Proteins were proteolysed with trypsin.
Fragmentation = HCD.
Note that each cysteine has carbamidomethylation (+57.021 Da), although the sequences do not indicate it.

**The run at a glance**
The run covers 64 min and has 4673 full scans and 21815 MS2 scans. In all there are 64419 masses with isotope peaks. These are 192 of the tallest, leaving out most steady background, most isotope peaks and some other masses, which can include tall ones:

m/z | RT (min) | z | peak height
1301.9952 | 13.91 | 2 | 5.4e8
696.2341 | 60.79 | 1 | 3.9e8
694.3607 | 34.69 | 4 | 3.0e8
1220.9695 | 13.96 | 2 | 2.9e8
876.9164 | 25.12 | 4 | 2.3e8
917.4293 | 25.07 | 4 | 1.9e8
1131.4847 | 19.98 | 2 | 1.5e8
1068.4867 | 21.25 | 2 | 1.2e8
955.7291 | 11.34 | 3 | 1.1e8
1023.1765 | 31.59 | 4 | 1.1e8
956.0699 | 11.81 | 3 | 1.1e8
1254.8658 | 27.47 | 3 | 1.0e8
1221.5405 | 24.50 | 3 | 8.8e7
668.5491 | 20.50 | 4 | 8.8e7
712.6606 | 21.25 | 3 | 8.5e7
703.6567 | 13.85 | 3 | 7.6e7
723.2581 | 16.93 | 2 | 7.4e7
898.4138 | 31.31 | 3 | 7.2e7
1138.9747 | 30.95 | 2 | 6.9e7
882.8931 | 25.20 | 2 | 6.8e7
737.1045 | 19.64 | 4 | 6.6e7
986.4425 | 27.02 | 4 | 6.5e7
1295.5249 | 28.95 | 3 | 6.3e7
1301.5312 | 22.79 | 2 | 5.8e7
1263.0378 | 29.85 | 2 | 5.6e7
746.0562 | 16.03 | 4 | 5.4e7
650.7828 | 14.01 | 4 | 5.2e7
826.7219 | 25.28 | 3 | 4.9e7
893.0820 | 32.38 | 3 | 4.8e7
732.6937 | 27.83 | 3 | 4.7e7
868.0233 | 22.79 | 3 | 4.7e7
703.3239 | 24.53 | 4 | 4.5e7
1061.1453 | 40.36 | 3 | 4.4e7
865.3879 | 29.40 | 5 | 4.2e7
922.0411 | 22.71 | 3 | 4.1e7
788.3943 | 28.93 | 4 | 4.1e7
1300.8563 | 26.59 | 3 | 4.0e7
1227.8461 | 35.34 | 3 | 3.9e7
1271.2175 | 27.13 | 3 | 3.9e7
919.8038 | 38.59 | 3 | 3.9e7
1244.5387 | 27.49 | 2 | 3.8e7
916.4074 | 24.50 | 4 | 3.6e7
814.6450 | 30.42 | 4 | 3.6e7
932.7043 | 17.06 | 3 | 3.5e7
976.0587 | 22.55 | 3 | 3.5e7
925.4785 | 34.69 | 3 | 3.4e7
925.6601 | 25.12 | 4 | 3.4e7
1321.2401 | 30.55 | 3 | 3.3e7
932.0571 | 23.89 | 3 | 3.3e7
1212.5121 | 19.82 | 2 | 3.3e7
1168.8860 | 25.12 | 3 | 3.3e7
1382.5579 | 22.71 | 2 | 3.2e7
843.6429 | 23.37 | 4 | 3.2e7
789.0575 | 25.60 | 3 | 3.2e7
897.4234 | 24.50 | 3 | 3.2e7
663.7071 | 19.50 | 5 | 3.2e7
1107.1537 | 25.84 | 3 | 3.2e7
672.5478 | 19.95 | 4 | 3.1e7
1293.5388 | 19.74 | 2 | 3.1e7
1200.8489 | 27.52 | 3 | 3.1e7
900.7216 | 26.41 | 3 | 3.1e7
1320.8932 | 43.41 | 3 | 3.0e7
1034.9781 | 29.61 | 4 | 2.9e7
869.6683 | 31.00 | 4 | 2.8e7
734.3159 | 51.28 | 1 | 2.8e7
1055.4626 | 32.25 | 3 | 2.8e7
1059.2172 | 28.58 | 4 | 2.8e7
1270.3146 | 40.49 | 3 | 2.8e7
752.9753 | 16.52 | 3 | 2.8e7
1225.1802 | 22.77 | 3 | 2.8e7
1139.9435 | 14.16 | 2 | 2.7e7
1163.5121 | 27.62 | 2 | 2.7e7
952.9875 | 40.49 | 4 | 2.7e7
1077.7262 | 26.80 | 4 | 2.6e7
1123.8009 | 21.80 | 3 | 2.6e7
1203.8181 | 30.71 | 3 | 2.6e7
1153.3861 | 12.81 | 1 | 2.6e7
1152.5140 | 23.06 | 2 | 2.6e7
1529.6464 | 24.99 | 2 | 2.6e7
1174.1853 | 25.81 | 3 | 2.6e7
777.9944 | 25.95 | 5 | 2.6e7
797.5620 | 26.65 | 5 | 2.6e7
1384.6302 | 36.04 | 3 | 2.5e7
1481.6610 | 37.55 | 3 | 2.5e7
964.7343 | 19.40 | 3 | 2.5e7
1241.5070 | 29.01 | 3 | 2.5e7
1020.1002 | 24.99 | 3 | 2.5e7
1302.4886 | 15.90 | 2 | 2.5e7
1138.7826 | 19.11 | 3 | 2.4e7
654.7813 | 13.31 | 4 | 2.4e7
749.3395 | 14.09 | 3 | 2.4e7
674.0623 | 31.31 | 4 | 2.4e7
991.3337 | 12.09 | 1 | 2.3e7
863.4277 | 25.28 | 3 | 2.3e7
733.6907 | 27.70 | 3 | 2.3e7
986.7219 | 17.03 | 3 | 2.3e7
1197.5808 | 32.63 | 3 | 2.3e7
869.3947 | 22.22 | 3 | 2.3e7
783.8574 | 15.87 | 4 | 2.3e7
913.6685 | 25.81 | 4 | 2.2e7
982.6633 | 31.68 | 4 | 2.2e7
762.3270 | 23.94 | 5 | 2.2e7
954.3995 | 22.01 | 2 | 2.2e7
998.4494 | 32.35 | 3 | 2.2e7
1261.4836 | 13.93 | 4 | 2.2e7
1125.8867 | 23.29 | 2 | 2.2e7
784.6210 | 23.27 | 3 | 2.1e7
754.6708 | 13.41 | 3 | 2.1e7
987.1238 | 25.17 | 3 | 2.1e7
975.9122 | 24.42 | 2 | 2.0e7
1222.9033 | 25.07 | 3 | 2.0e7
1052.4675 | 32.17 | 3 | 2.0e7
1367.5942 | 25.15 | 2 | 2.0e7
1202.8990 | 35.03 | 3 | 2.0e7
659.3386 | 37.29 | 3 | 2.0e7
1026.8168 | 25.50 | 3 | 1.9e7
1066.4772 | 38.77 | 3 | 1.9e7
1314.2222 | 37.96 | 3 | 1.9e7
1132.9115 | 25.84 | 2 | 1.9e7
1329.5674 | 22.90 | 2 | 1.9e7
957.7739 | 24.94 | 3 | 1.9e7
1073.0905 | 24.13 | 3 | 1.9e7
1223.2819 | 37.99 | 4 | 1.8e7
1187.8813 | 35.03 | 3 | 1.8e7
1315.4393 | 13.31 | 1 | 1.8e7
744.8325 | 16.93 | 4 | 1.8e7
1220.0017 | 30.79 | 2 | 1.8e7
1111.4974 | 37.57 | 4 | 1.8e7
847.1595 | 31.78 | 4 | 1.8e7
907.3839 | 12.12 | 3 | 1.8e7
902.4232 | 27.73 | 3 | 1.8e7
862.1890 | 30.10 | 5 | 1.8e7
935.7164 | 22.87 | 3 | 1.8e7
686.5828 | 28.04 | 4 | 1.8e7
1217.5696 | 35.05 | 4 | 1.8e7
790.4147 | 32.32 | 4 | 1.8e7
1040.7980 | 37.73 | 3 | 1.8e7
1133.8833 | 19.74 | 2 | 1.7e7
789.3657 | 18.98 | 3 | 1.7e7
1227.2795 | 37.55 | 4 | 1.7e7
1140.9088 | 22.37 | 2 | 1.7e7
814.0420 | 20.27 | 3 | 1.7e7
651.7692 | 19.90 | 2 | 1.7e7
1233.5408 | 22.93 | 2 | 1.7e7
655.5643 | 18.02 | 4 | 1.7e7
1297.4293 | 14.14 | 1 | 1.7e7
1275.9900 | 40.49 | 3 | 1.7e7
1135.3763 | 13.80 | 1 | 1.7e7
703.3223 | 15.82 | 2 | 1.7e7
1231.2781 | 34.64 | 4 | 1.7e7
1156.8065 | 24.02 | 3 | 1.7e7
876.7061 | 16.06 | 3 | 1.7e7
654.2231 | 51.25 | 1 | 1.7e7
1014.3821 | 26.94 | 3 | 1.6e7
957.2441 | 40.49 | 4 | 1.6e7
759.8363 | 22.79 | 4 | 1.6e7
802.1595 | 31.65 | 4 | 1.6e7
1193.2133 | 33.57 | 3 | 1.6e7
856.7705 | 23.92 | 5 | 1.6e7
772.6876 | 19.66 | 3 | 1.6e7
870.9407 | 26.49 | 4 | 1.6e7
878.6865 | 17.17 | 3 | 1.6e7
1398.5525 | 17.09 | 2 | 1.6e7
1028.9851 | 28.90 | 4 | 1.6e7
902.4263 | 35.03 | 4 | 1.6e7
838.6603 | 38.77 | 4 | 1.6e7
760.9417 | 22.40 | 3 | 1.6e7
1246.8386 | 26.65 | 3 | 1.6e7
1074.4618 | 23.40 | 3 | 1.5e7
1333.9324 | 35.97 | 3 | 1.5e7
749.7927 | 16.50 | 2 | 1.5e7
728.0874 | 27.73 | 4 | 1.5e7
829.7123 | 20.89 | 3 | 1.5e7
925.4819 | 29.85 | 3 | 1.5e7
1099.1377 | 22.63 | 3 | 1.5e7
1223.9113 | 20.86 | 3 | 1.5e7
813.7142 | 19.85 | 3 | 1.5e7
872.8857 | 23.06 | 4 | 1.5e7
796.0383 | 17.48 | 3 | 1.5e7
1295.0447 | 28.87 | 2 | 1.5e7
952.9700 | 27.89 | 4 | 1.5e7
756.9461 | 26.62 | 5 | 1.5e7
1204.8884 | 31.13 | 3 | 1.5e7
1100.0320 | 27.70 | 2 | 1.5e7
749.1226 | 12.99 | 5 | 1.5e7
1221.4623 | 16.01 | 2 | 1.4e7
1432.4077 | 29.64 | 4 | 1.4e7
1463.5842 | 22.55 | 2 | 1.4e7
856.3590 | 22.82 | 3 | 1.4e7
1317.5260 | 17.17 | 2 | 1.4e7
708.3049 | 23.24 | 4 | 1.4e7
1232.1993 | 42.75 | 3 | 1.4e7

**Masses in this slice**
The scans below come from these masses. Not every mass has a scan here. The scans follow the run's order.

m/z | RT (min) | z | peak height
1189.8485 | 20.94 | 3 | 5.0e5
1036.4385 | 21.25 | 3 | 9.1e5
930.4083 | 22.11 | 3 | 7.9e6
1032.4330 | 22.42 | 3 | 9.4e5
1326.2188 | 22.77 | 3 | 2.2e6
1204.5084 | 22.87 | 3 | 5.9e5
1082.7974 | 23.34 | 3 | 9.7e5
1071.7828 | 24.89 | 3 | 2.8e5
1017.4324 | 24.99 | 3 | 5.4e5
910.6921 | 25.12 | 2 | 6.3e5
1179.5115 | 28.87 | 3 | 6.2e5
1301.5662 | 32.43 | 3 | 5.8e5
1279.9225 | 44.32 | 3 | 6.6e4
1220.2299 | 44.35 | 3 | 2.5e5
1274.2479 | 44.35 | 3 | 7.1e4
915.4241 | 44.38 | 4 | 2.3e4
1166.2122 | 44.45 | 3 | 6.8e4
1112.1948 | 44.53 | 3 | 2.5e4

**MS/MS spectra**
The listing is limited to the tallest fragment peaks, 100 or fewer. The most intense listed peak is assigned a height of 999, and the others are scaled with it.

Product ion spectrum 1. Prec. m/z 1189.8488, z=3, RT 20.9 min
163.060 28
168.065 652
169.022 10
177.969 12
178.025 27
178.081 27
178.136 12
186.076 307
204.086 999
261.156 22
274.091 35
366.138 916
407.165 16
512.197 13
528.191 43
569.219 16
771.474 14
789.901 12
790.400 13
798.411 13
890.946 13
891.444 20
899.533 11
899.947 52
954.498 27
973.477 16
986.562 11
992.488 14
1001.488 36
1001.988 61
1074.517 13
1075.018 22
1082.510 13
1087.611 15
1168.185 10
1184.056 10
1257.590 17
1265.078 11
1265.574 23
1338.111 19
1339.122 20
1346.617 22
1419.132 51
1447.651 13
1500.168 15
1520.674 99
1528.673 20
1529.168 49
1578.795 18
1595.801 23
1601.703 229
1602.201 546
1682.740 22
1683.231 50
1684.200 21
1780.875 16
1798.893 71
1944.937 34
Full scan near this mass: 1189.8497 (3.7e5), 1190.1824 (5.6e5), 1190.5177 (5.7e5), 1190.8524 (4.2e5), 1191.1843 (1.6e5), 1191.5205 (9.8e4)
Peptide call: EAGN(HexNAc5Hex5Fuc1)HTSGAGLVQINK - 90%
What each peak is: 261.156 y2 +NK; 771.474 y7; 899.533 y9 +GA; 986.562 y10 +S; 1087.611 y11 +T; 168.065 oxonium HexNAc-2H2O; 186.076 oxonium HexNAc-H2O; 204.086 oxonium HexNAc; 366.138 oxonium HexHexNAc; 512.197 oxonium HexHexNAcFuc; 528.191 oxonium Hex2HexNAc; 798.411 Y0++; 899.947 Y1++; 1001.488 Y2++; 1074.517 Y2+Fuc++; 1082.510 Y3++; 1595.801 Y0; 1798.893 Y1; 1944.937 Y1+Fuc; 1001.988 Y2++ M+1; 1075.018 Y2+Fuc++ M+1

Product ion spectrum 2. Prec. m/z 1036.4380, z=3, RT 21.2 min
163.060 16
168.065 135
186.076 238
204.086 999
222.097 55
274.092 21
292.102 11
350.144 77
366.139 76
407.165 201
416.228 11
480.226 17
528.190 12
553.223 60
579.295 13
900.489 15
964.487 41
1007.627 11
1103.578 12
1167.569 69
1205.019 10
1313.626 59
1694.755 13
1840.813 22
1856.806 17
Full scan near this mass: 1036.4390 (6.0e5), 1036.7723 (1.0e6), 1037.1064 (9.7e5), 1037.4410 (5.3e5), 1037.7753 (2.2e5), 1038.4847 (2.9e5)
Peptide call: N(HexNAc6Hex3Fuc1NeuAc1)ATVVWM(ox)K at M+1 - 90%
What each peak is: 480.226 y3 +WM(ox)K; 579.295 y4 +V; 416.228 y3-CH4SO; 168.065 oxonium HexNAc-2H2O; 186.076 oxonium HexNAc-H2O; 204.086 oxonium HexNAc; 274.092 oxonium NeuAc-H2O; 292.102 oxonium NeuAc; 366.139 oxonium HexHexNAc; 528.190 oxonium Hex2HexNAc; 964.487 Y0; 1167.569 Y1; 1313.626 Y1+Fuc; 1694.755 Y4; 1856.806 Y5

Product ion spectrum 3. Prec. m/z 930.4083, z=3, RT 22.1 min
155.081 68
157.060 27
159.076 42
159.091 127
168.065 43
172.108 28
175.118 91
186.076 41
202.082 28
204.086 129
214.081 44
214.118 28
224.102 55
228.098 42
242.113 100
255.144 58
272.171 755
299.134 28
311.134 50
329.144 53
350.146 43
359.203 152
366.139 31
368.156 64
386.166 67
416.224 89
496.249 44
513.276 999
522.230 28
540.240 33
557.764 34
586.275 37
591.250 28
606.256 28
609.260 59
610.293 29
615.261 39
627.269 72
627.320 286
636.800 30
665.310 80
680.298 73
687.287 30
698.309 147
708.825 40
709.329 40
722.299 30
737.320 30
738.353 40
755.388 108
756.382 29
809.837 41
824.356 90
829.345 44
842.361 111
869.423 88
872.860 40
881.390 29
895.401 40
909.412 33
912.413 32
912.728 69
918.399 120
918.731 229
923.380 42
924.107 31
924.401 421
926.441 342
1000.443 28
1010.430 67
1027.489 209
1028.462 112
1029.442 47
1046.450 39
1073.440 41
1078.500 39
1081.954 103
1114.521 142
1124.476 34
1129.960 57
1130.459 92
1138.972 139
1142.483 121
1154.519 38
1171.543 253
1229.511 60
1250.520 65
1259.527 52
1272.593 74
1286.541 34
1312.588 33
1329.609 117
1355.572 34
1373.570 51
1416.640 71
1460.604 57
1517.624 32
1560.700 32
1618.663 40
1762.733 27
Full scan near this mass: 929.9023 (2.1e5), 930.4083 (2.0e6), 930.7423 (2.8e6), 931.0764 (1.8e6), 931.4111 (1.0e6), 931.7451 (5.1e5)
Peptide call: no reliable match

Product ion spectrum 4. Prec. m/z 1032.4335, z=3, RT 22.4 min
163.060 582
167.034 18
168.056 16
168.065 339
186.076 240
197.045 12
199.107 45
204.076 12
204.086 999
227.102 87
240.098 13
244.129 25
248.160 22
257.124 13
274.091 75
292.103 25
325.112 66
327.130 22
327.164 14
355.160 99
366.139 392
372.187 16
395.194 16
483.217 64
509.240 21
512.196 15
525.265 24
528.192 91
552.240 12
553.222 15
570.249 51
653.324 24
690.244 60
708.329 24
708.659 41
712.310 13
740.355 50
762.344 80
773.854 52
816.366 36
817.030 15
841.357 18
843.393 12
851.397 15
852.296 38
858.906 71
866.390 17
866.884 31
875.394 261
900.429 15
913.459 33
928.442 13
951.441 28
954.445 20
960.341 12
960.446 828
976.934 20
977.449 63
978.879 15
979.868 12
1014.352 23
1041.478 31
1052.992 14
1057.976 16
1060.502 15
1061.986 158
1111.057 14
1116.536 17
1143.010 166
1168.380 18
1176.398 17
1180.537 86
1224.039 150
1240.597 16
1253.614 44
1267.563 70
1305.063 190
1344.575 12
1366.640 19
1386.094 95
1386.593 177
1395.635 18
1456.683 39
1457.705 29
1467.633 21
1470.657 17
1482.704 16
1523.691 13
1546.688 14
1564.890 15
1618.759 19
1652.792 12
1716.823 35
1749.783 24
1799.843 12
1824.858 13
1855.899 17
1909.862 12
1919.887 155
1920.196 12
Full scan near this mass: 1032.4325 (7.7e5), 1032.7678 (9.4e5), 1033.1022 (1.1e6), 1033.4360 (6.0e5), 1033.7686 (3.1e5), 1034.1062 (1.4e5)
Peptide call: GLPEQQSPELENM(ox)TK plus an N-glycan near 1378 Da; its composition is open - 90%
What each peak is: 248.160 y2 +TK; 395.194 y3 +M(ox); 509.240 y4 +N; 977.449 y8; 1546.688 y13; 773.854 y13++; 525.265 b5; 653.324 b6 +Q; 740.355 b7 +S; 913.459 y8-CH4SO; 1482.704 y13-CH4SO; 168.065 oxonium HexNAc-2H2O; 186.076 oxonium HexNAc-H2O; 204.086 oxonium HexNAc; 366.139 oxonium HexHexNAc; 528.192 oxonium Hex2HexNAc; 708.329 Y2+++; 762.344 Y3+++; 816.366 Y4+++; 858.906 Y0++; 1061.986 Y2++; 1143.010 Y3++; 1224.039 Y4++; 1305.063 Y5++; 1919.887 Y1; 199.107 int(PE-CO); 227.102 int(PE); 257.124 int(QQ); 355.160 int(PEQ); 483.217 int(PEQQ); 570.249 int(PEQQS); 708.659 Y2+++ M+1

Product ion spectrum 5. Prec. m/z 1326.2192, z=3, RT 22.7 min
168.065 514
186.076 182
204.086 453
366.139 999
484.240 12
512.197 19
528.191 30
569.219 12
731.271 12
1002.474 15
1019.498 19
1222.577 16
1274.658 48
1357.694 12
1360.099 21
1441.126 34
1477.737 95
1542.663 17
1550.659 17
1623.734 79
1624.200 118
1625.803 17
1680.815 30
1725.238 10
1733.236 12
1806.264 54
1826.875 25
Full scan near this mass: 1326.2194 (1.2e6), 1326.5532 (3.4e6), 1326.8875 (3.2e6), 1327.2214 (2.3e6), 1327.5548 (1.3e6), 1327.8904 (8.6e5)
Peptide call: none found

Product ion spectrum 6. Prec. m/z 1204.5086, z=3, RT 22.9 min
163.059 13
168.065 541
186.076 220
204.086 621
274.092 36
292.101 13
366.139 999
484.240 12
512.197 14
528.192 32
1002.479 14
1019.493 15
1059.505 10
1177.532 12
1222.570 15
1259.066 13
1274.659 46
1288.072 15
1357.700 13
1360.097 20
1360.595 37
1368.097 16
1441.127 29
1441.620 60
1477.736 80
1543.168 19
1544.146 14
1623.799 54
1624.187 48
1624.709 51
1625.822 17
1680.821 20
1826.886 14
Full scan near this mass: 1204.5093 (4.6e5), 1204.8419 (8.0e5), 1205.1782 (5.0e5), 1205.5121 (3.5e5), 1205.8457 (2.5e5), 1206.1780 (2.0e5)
Peptide call: unidentified

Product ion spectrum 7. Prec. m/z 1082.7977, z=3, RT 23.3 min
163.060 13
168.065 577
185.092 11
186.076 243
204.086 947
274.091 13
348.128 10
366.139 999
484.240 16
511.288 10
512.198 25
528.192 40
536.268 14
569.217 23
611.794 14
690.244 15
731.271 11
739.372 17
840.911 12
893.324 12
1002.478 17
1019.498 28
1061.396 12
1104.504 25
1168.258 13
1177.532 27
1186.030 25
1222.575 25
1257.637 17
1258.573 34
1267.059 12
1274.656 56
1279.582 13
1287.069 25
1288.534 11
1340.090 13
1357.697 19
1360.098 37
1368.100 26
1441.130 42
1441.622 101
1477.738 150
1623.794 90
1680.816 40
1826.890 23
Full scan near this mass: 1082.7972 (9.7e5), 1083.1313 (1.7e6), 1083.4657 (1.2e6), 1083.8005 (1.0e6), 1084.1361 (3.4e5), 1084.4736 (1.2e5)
Peptide call: (ac)-M(ox)NNPSETSKPSM(ox)ESGDGNTGTQTNGLDFQK - 55%
What each peak is: 1258.573 y24++; 731.271 b6

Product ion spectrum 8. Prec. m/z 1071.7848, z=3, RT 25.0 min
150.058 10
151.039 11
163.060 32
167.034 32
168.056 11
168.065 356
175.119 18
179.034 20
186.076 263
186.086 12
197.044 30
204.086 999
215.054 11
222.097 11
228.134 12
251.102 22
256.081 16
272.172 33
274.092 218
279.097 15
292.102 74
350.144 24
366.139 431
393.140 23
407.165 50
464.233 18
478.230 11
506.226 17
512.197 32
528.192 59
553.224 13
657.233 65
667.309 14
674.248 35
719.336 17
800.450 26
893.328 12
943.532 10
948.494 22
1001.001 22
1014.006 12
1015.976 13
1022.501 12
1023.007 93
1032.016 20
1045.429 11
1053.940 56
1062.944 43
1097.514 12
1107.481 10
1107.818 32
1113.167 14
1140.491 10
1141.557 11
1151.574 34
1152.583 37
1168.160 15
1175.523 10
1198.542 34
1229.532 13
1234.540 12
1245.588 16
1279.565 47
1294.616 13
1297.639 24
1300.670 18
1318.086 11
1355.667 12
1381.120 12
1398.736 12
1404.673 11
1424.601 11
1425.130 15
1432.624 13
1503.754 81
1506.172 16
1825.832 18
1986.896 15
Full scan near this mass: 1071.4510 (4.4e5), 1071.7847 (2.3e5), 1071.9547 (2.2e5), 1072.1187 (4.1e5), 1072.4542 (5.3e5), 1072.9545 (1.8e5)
Peptide call: N(HexNAc5Hex5Fuc1NeuAc1)ATVVWMK at M+2 - 90%
What each peak is: 464.233 y3 +WMK; 186.086 b2 +NA; 168.065 oxonium HexNAc-2H2O; 186.076 oxonium HexNAc-H2O; 204.086 oxonium HexNAc; 274.092 oxonium NeuAc-H2O; 292.102 oxonium NeuAc; 366.139 oxonium HexHexNAc; 512.197 oxonium HexHexNAcFuc; 528.192 oxonium Hex2HexNAc; 657.233 oxonium HexHexNAcNeuAc; 948.494 Y0; 1151.574 Y1; 1297.639 Y1+Fuc; 1152.583 Y1 M+1

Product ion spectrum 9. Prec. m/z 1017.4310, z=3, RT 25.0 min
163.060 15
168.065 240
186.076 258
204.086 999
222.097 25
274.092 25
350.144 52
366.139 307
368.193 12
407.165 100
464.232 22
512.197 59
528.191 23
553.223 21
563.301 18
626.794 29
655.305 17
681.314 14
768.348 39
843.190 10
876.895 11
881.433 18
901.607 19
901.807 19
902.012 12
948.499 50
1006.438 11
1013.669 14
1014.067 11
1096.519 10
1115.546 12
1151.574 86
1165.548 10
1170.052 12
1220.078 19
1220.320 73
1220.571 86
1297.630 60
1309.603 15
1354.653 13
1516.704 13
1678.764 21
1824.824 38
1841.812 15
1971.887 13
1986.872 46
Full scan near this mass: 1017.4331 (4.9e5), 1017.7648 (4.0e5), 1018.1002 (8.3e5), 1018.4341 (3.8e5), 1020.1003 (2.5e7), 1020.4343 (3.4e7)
Peptide call: NATVVWMK carrying about 2102 Da of N-glycan of unsettled composition - 90%
What each peak is: 464.232 y3 +WMK; 563.301 y4 +V; 368.193 b4-H2O; 168.065 oxonium HexNAc-2H2O; 186.076 oxonium HexNAc-H2O; 204.086 oxonium HexNAc; 366.139 oxonium HexHexNAc; 512.197 oxonium HexHexNAcFuc; 528.191 oxonium Hex2HexNAc; 948.499 Y0; 1151.574 Y1; 1297.630 Y1+Fuc; 1354.653 Y2; 1516.704 Y3; 1678.764 Y4

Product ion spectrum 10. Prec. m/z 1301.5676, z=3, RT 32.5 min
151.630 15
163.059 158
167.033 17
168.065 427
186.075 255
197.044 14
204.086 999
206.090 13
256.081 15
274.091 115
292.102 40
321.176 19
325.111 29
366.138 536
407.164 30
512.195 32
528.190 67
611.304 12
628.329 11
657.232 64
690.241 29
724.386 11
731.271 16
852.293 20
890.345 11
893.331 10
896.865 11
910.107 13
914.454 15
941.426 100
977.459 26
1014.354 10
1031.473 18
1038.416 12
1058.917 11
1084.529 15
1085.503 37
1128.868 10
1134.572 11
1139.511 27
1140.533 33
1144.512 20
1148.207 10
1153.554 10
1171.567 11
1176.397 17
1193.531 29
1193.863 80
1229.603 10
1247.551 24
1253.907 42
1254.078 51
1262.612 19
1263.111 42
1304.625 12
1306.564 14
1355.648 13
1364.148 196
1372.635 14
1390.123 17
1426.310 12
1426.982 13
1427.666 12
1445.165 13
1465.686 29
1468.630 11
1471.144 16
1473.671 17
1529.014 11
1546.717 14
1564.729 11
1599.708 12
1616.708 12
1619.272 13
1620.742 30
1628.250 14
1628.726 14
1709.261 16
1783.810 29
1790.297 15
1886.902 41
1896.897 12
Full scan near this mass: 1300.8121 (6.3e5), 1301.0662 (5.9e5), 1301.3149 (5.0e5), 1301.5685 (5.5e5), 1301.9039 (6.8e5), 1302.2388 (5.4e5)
Peptide call: LANDTLIYFTSDQGAHVEEVSSK, glycosylated (about 1378 Da of glycan, composition uncertain) - 90%
What each peak is: 321.176 y3 +SSK; 914.454 y8; 1372.635 y13; 1473.671 y14 +T; 1620.742 y15 +F; 1783.810 y16 +Y; 1896.897 y17 +I; 628.329 b6; 1153.554 y11-NH3; 611.304 b6-NH3; 724.386 b7-NH3; 1134.572 b10-H2O; 1465.686 b13-NH3; 168.065 oxonium HexNAc-2H2O; 186.075 oxonium HexNAc-H2O; 204.086 oxonium HexNAc; 366.138 oxonium HexHexNAc; 528.190 oxonium Hex2HexNAc; 977.459 Y2+++; 1031.473 Y3+++; 1085.503 Y4+++; 1139.511 Y5+++; 1262.612 Y0++; 1364.148 Y1++; 1546.717 Y3++; 1263.111 Y0++ M+1

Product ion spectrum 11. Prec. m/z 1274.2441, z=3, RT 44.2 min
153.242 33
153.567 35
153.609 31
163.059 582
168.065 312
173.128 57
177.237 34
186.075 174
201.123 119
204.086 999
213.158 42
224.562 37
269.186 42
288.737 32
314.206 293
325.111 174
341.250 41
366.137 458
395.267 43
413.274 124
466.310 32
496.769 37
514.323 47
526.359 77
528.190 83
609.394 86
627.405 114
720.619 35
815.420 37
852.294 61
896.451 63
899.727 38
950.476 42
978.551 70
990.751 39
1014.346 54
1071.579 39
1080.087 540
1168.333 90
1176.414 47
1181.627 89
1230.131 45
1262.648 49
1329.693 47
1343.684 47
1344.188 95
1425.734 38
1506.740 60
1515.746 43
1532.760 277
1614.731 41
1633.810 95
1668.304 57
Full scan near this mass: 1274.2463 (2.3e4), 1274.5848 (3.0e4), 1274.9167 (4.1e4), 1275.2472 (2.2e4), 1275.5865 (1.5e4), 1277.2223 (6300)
Peptide call: SLLVLTPAGLTQMLN(HexNAc2Hex9)QTR - 90%
What each peak is: 1329.693 y12; 201.123 b2 +SL; 314.206 b3 +L; 413.274 b4 +V; 526.359 b5 +L; 627.405 b6 +T; 395.267 b4-H2O; 609.394 b6-H2O; 173.128 a2; 168.065 oxonium HexNAc-2H2O; 186.075 oxonium HexNAc-H2O; 204.086 oxonium HexNAc; 366.137 oxonium HexHexNAc; 528.190 oxonium Hex2HexNAc; 978.551 Y0++; 1080.087 Y1++; 1181.627 Y2++; 1262.648 Y3++; 1343.684 Y4++; 213.158 int(LV); 1344.188 Y4++ M+1

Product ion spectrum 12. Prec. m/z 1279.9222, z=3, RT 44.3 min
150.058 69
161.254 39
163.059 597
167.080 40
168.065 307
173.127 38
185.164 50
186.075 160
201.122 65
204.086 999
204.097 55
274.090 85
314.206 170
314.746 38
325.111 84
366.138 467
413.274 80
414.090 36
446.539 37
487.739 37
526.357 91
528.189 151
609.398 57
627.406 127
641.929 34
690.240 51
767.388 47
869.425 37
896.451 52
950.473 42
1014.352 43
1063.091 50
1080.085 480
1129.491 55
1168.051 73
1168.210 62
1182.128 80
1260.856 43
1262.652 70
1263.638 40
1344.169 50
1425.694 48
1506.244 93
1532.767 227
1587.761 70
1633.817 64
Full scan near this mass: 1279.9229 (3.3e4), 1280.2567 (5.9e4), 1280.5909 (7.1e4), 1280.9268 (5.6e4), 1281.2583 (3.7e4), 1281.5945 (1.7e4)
Peptide call: SLLVLTPAGLTQMLNQTR plus an N-glycan near 1882 Da; its composition is open - 90%
What each peak is: 201.122 b2 +SL; 314.206 b3 +L; 413.274 b4 +V; 526.357 b5 +L; 627.406 b6 +T; 487.739 y8-NH3++; 609.398 b6-H2O; 173.127 a2; 168.065 oxonium HexNAc-2H2O; 186.075 oxonium HexNAc-H2O; 204.086 oxonium HexNAc; 274.090 oxonium NeuAc-H2O; 366.138 oxonium HexHexNAc; 528.189 oxonium Hex2HexNAc; 1080.085 Y1++; 1262.652 Y3++

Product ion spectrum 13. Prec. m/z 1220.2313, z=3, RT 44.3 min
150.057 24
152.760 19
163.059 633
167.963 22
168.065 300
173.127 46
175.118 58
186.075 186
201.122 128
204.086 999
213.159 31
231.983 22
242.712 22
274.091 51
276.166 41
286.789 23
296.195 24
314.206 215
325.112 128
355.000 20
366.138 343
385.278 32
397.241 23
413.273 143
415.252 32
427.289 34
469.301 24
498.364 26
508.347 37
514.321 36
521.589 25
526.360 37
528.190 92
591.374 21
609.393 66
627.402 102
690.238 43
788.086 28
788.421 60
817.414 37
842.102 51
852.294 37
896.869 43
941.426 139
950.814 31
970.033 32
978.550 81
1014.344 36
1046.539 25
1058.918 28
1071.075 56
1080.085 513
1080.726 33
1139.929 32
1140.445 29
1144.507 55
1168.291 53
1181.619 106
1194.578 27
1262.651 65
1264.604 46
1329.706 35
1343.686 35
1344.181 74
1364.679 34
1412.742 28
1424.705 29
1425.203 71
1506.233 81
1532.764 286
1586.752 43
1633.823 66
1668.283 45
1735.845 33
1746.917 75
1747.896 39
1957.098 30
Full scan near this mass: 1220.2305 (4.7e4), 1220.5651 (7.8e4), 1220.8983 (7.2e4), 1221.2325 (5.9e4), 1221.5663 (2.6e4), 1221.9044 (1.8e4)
Peptide call: SLLVLTPAGLTQMLN(HexNAc2Hex8)QTR - 90%
What each peak is: 175.118 y1 +R; 276.166 y2 +T; 1329.706 y12; 201.122 b2 +SL; 314.206 b3 +L; 413.273 b4 +V; 526.360 b5 +L; 627.402 b6 +T; 1412.742 y13-H2O; 296.195 b3-H2O; 508.347 b5-H2O; 609.393 b6-H2O; 173.127 a2; 385.278 a4; 498.364 a5; 168.065 oxonium HexNAc-2H2O; 186.075 oxonium HexNAc-H2O; 204.086 oxonium HexNAc; 366.138 oxonium HexHexNAc; 528.190 oxonium Hex2HexNAc; 788.086 Y2+++; 842.102 Y3+++; 978.550 Y0++; 1080.085 Y1++; 1181.619 Y2++; 1262.651 Y3++; 1343.686 Y4++; 1424.705 Y5++; 213.159 int(LV); 427.289 int(LVLT); 788.421 Y2+++ M+1; 1344.181 Y4++ M+1; 1425.203 Y5++ M+1

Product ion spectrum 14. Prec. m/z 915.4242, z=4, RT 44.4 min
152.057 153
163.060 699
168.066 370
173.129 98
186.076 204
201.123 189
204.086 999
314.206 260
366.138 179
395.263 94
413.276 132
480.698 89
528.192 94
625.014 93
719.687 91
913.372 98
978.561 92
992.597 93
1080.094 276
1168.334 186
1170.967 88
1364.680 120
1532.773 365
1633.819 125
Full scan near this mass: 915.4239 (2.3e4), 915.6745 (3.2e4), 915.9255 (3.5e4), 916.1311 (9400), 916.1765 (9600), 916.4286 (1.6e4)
Peptide call: unidentified

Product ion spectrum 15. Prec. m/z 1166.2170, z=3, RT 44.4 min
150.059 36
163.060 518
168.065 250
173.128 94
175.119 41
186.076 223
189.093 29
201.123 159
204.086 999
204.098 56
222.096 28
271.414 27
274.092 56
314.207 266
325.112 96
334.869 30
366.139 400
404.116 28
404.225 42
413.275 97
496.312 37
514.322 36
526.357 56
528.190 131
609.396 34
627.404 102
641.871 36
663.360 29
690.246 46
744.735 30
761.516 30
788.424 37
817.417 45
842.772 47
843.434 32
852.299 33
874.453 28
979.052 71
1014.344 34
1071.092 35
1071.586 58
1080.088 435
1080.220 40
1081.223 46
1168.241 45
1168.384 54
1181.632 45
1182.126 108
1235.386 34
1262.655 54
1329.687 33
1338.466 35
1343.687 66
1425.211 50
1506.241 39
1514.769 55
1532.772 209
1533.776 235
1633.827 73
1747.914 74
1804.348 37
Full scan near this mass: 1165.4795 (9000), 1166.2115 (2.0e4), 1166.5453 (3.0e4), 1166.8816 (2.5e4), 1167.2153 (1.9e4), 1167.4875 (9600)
Peptide call: SLLVLTPAGLTQMLN(HexNAc2Hex7)QTR - 90%
What each peak is: 175.119 y1 +R; 404.225 y3 +QT; 1329.687 y12; 201.123 b2 +SL; 314.207 b3 +L; 413.275 b4 +V; 526.357 b5 +L; 627.404 b6 +T; 609.396 b6-H2O; 173.128 a2; 168.065 oxonium HexNAc-2H2O; 186.076 oxonium HexNAc-H2O; 204.086 oxonium HexNAc; 366.139 oxonium HexHexNAc; 528.190 oxonium Hex2HexNAc; 1080.088 Y1++; 1181.632 Y2++; 1262.655 Y3++; 1343.687 Y4++; 1182.126 Y2++ M+1

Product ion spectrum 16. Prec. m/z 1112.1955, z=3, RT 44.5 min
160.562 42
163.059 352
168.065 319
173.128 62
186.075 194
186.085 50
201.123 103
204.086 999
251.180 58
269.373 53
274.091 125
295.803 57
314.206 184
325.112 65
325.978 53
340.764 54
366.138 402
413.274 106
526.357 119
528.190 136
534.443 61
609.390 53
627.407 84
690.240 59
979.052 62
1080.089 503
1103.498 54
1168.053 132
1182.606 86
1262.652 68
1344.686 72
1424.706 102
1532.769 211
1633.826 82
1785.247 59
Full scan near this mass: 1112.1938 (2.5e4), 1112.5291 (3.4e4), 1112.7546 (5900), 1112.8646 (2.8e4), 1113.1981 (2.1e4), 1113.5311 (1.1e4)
Peptide call: SLLVLTPAGLTQMLN(HexNAc2Hex6)QTR - 90%
What each peak is: 201.123 b2 +SL; 314.206 b3 +L; 413.274 b4 +V; 526.357 b5 +L; 627.407 b6 +T; 609.390 b6-H2O; 173.128 a2; 168.065 oxonium HexNAc-2H2O; 186.075 oxonium HexNAc-H2O; 204.086 oxonium HexNAc; 366.138 oxonium HexHexNAc; 528.190 oxonium Hex2HexNAc; 1080.089 Y1++; 1262.652 Y3++; 1424.706 Y5++

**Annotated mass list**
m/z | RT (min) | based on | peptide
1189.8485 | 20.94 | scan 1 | EAGN(HexNAc5Hex5Fuc1)HTSGAGLVQINK
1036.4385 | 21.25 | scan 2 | N(HexNAc6Hex3Fuc1NeuAc1)ATVVWM(ox)K at M+1
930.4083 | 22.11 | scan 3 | unassigned
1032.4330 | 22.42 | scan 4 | GLPEQQSPELENM(ox)TK, glycosylated (about 1378 Da of glycan, composition uncertain)
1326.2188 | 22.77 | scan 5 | unassigned
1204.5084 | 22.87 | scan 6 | unassigned
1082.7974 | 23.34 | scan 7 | (ac)-M(ox)NNPSETSKPSM(ox)ESGDGNTGTQTNGLDFQK (uncertain)
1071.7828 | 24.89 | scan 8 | N(HexNAc5Hex5Fuc1NeuAc1)ATVVWMK at M+2
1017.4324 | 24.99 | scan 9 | NATVVWMK, glycosylated (about 2102 Da of glycan, composition uncertain)
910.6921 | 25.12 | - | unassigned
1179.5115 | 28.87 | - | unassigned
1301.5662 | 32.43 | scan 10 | LANDTLIYFTSDQGAHVEEVSSK with an N-glycan of about 1378 Da, composition not settled
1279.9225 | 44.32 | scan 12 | SLLVLTPAGLTQMLNQTR plus an N-glycan near 1882 Da; its composition is open
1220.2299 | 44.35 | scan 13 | SLLVLTPAGLTQMLN(HexNAc2Hex8)QTR
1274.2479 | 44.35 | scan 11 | SLLVLTPAGLTQMLN(HexNAc2Hex9)QTR
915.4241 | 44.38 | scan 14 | unassigned
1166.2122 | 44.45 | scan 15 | SLLVLTPAGLTQMLN(HexNAc2Hex7)QTR
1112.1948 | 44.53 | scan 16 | SLLVLTPAGLTQMLN(HexNAc2Hex6)QTR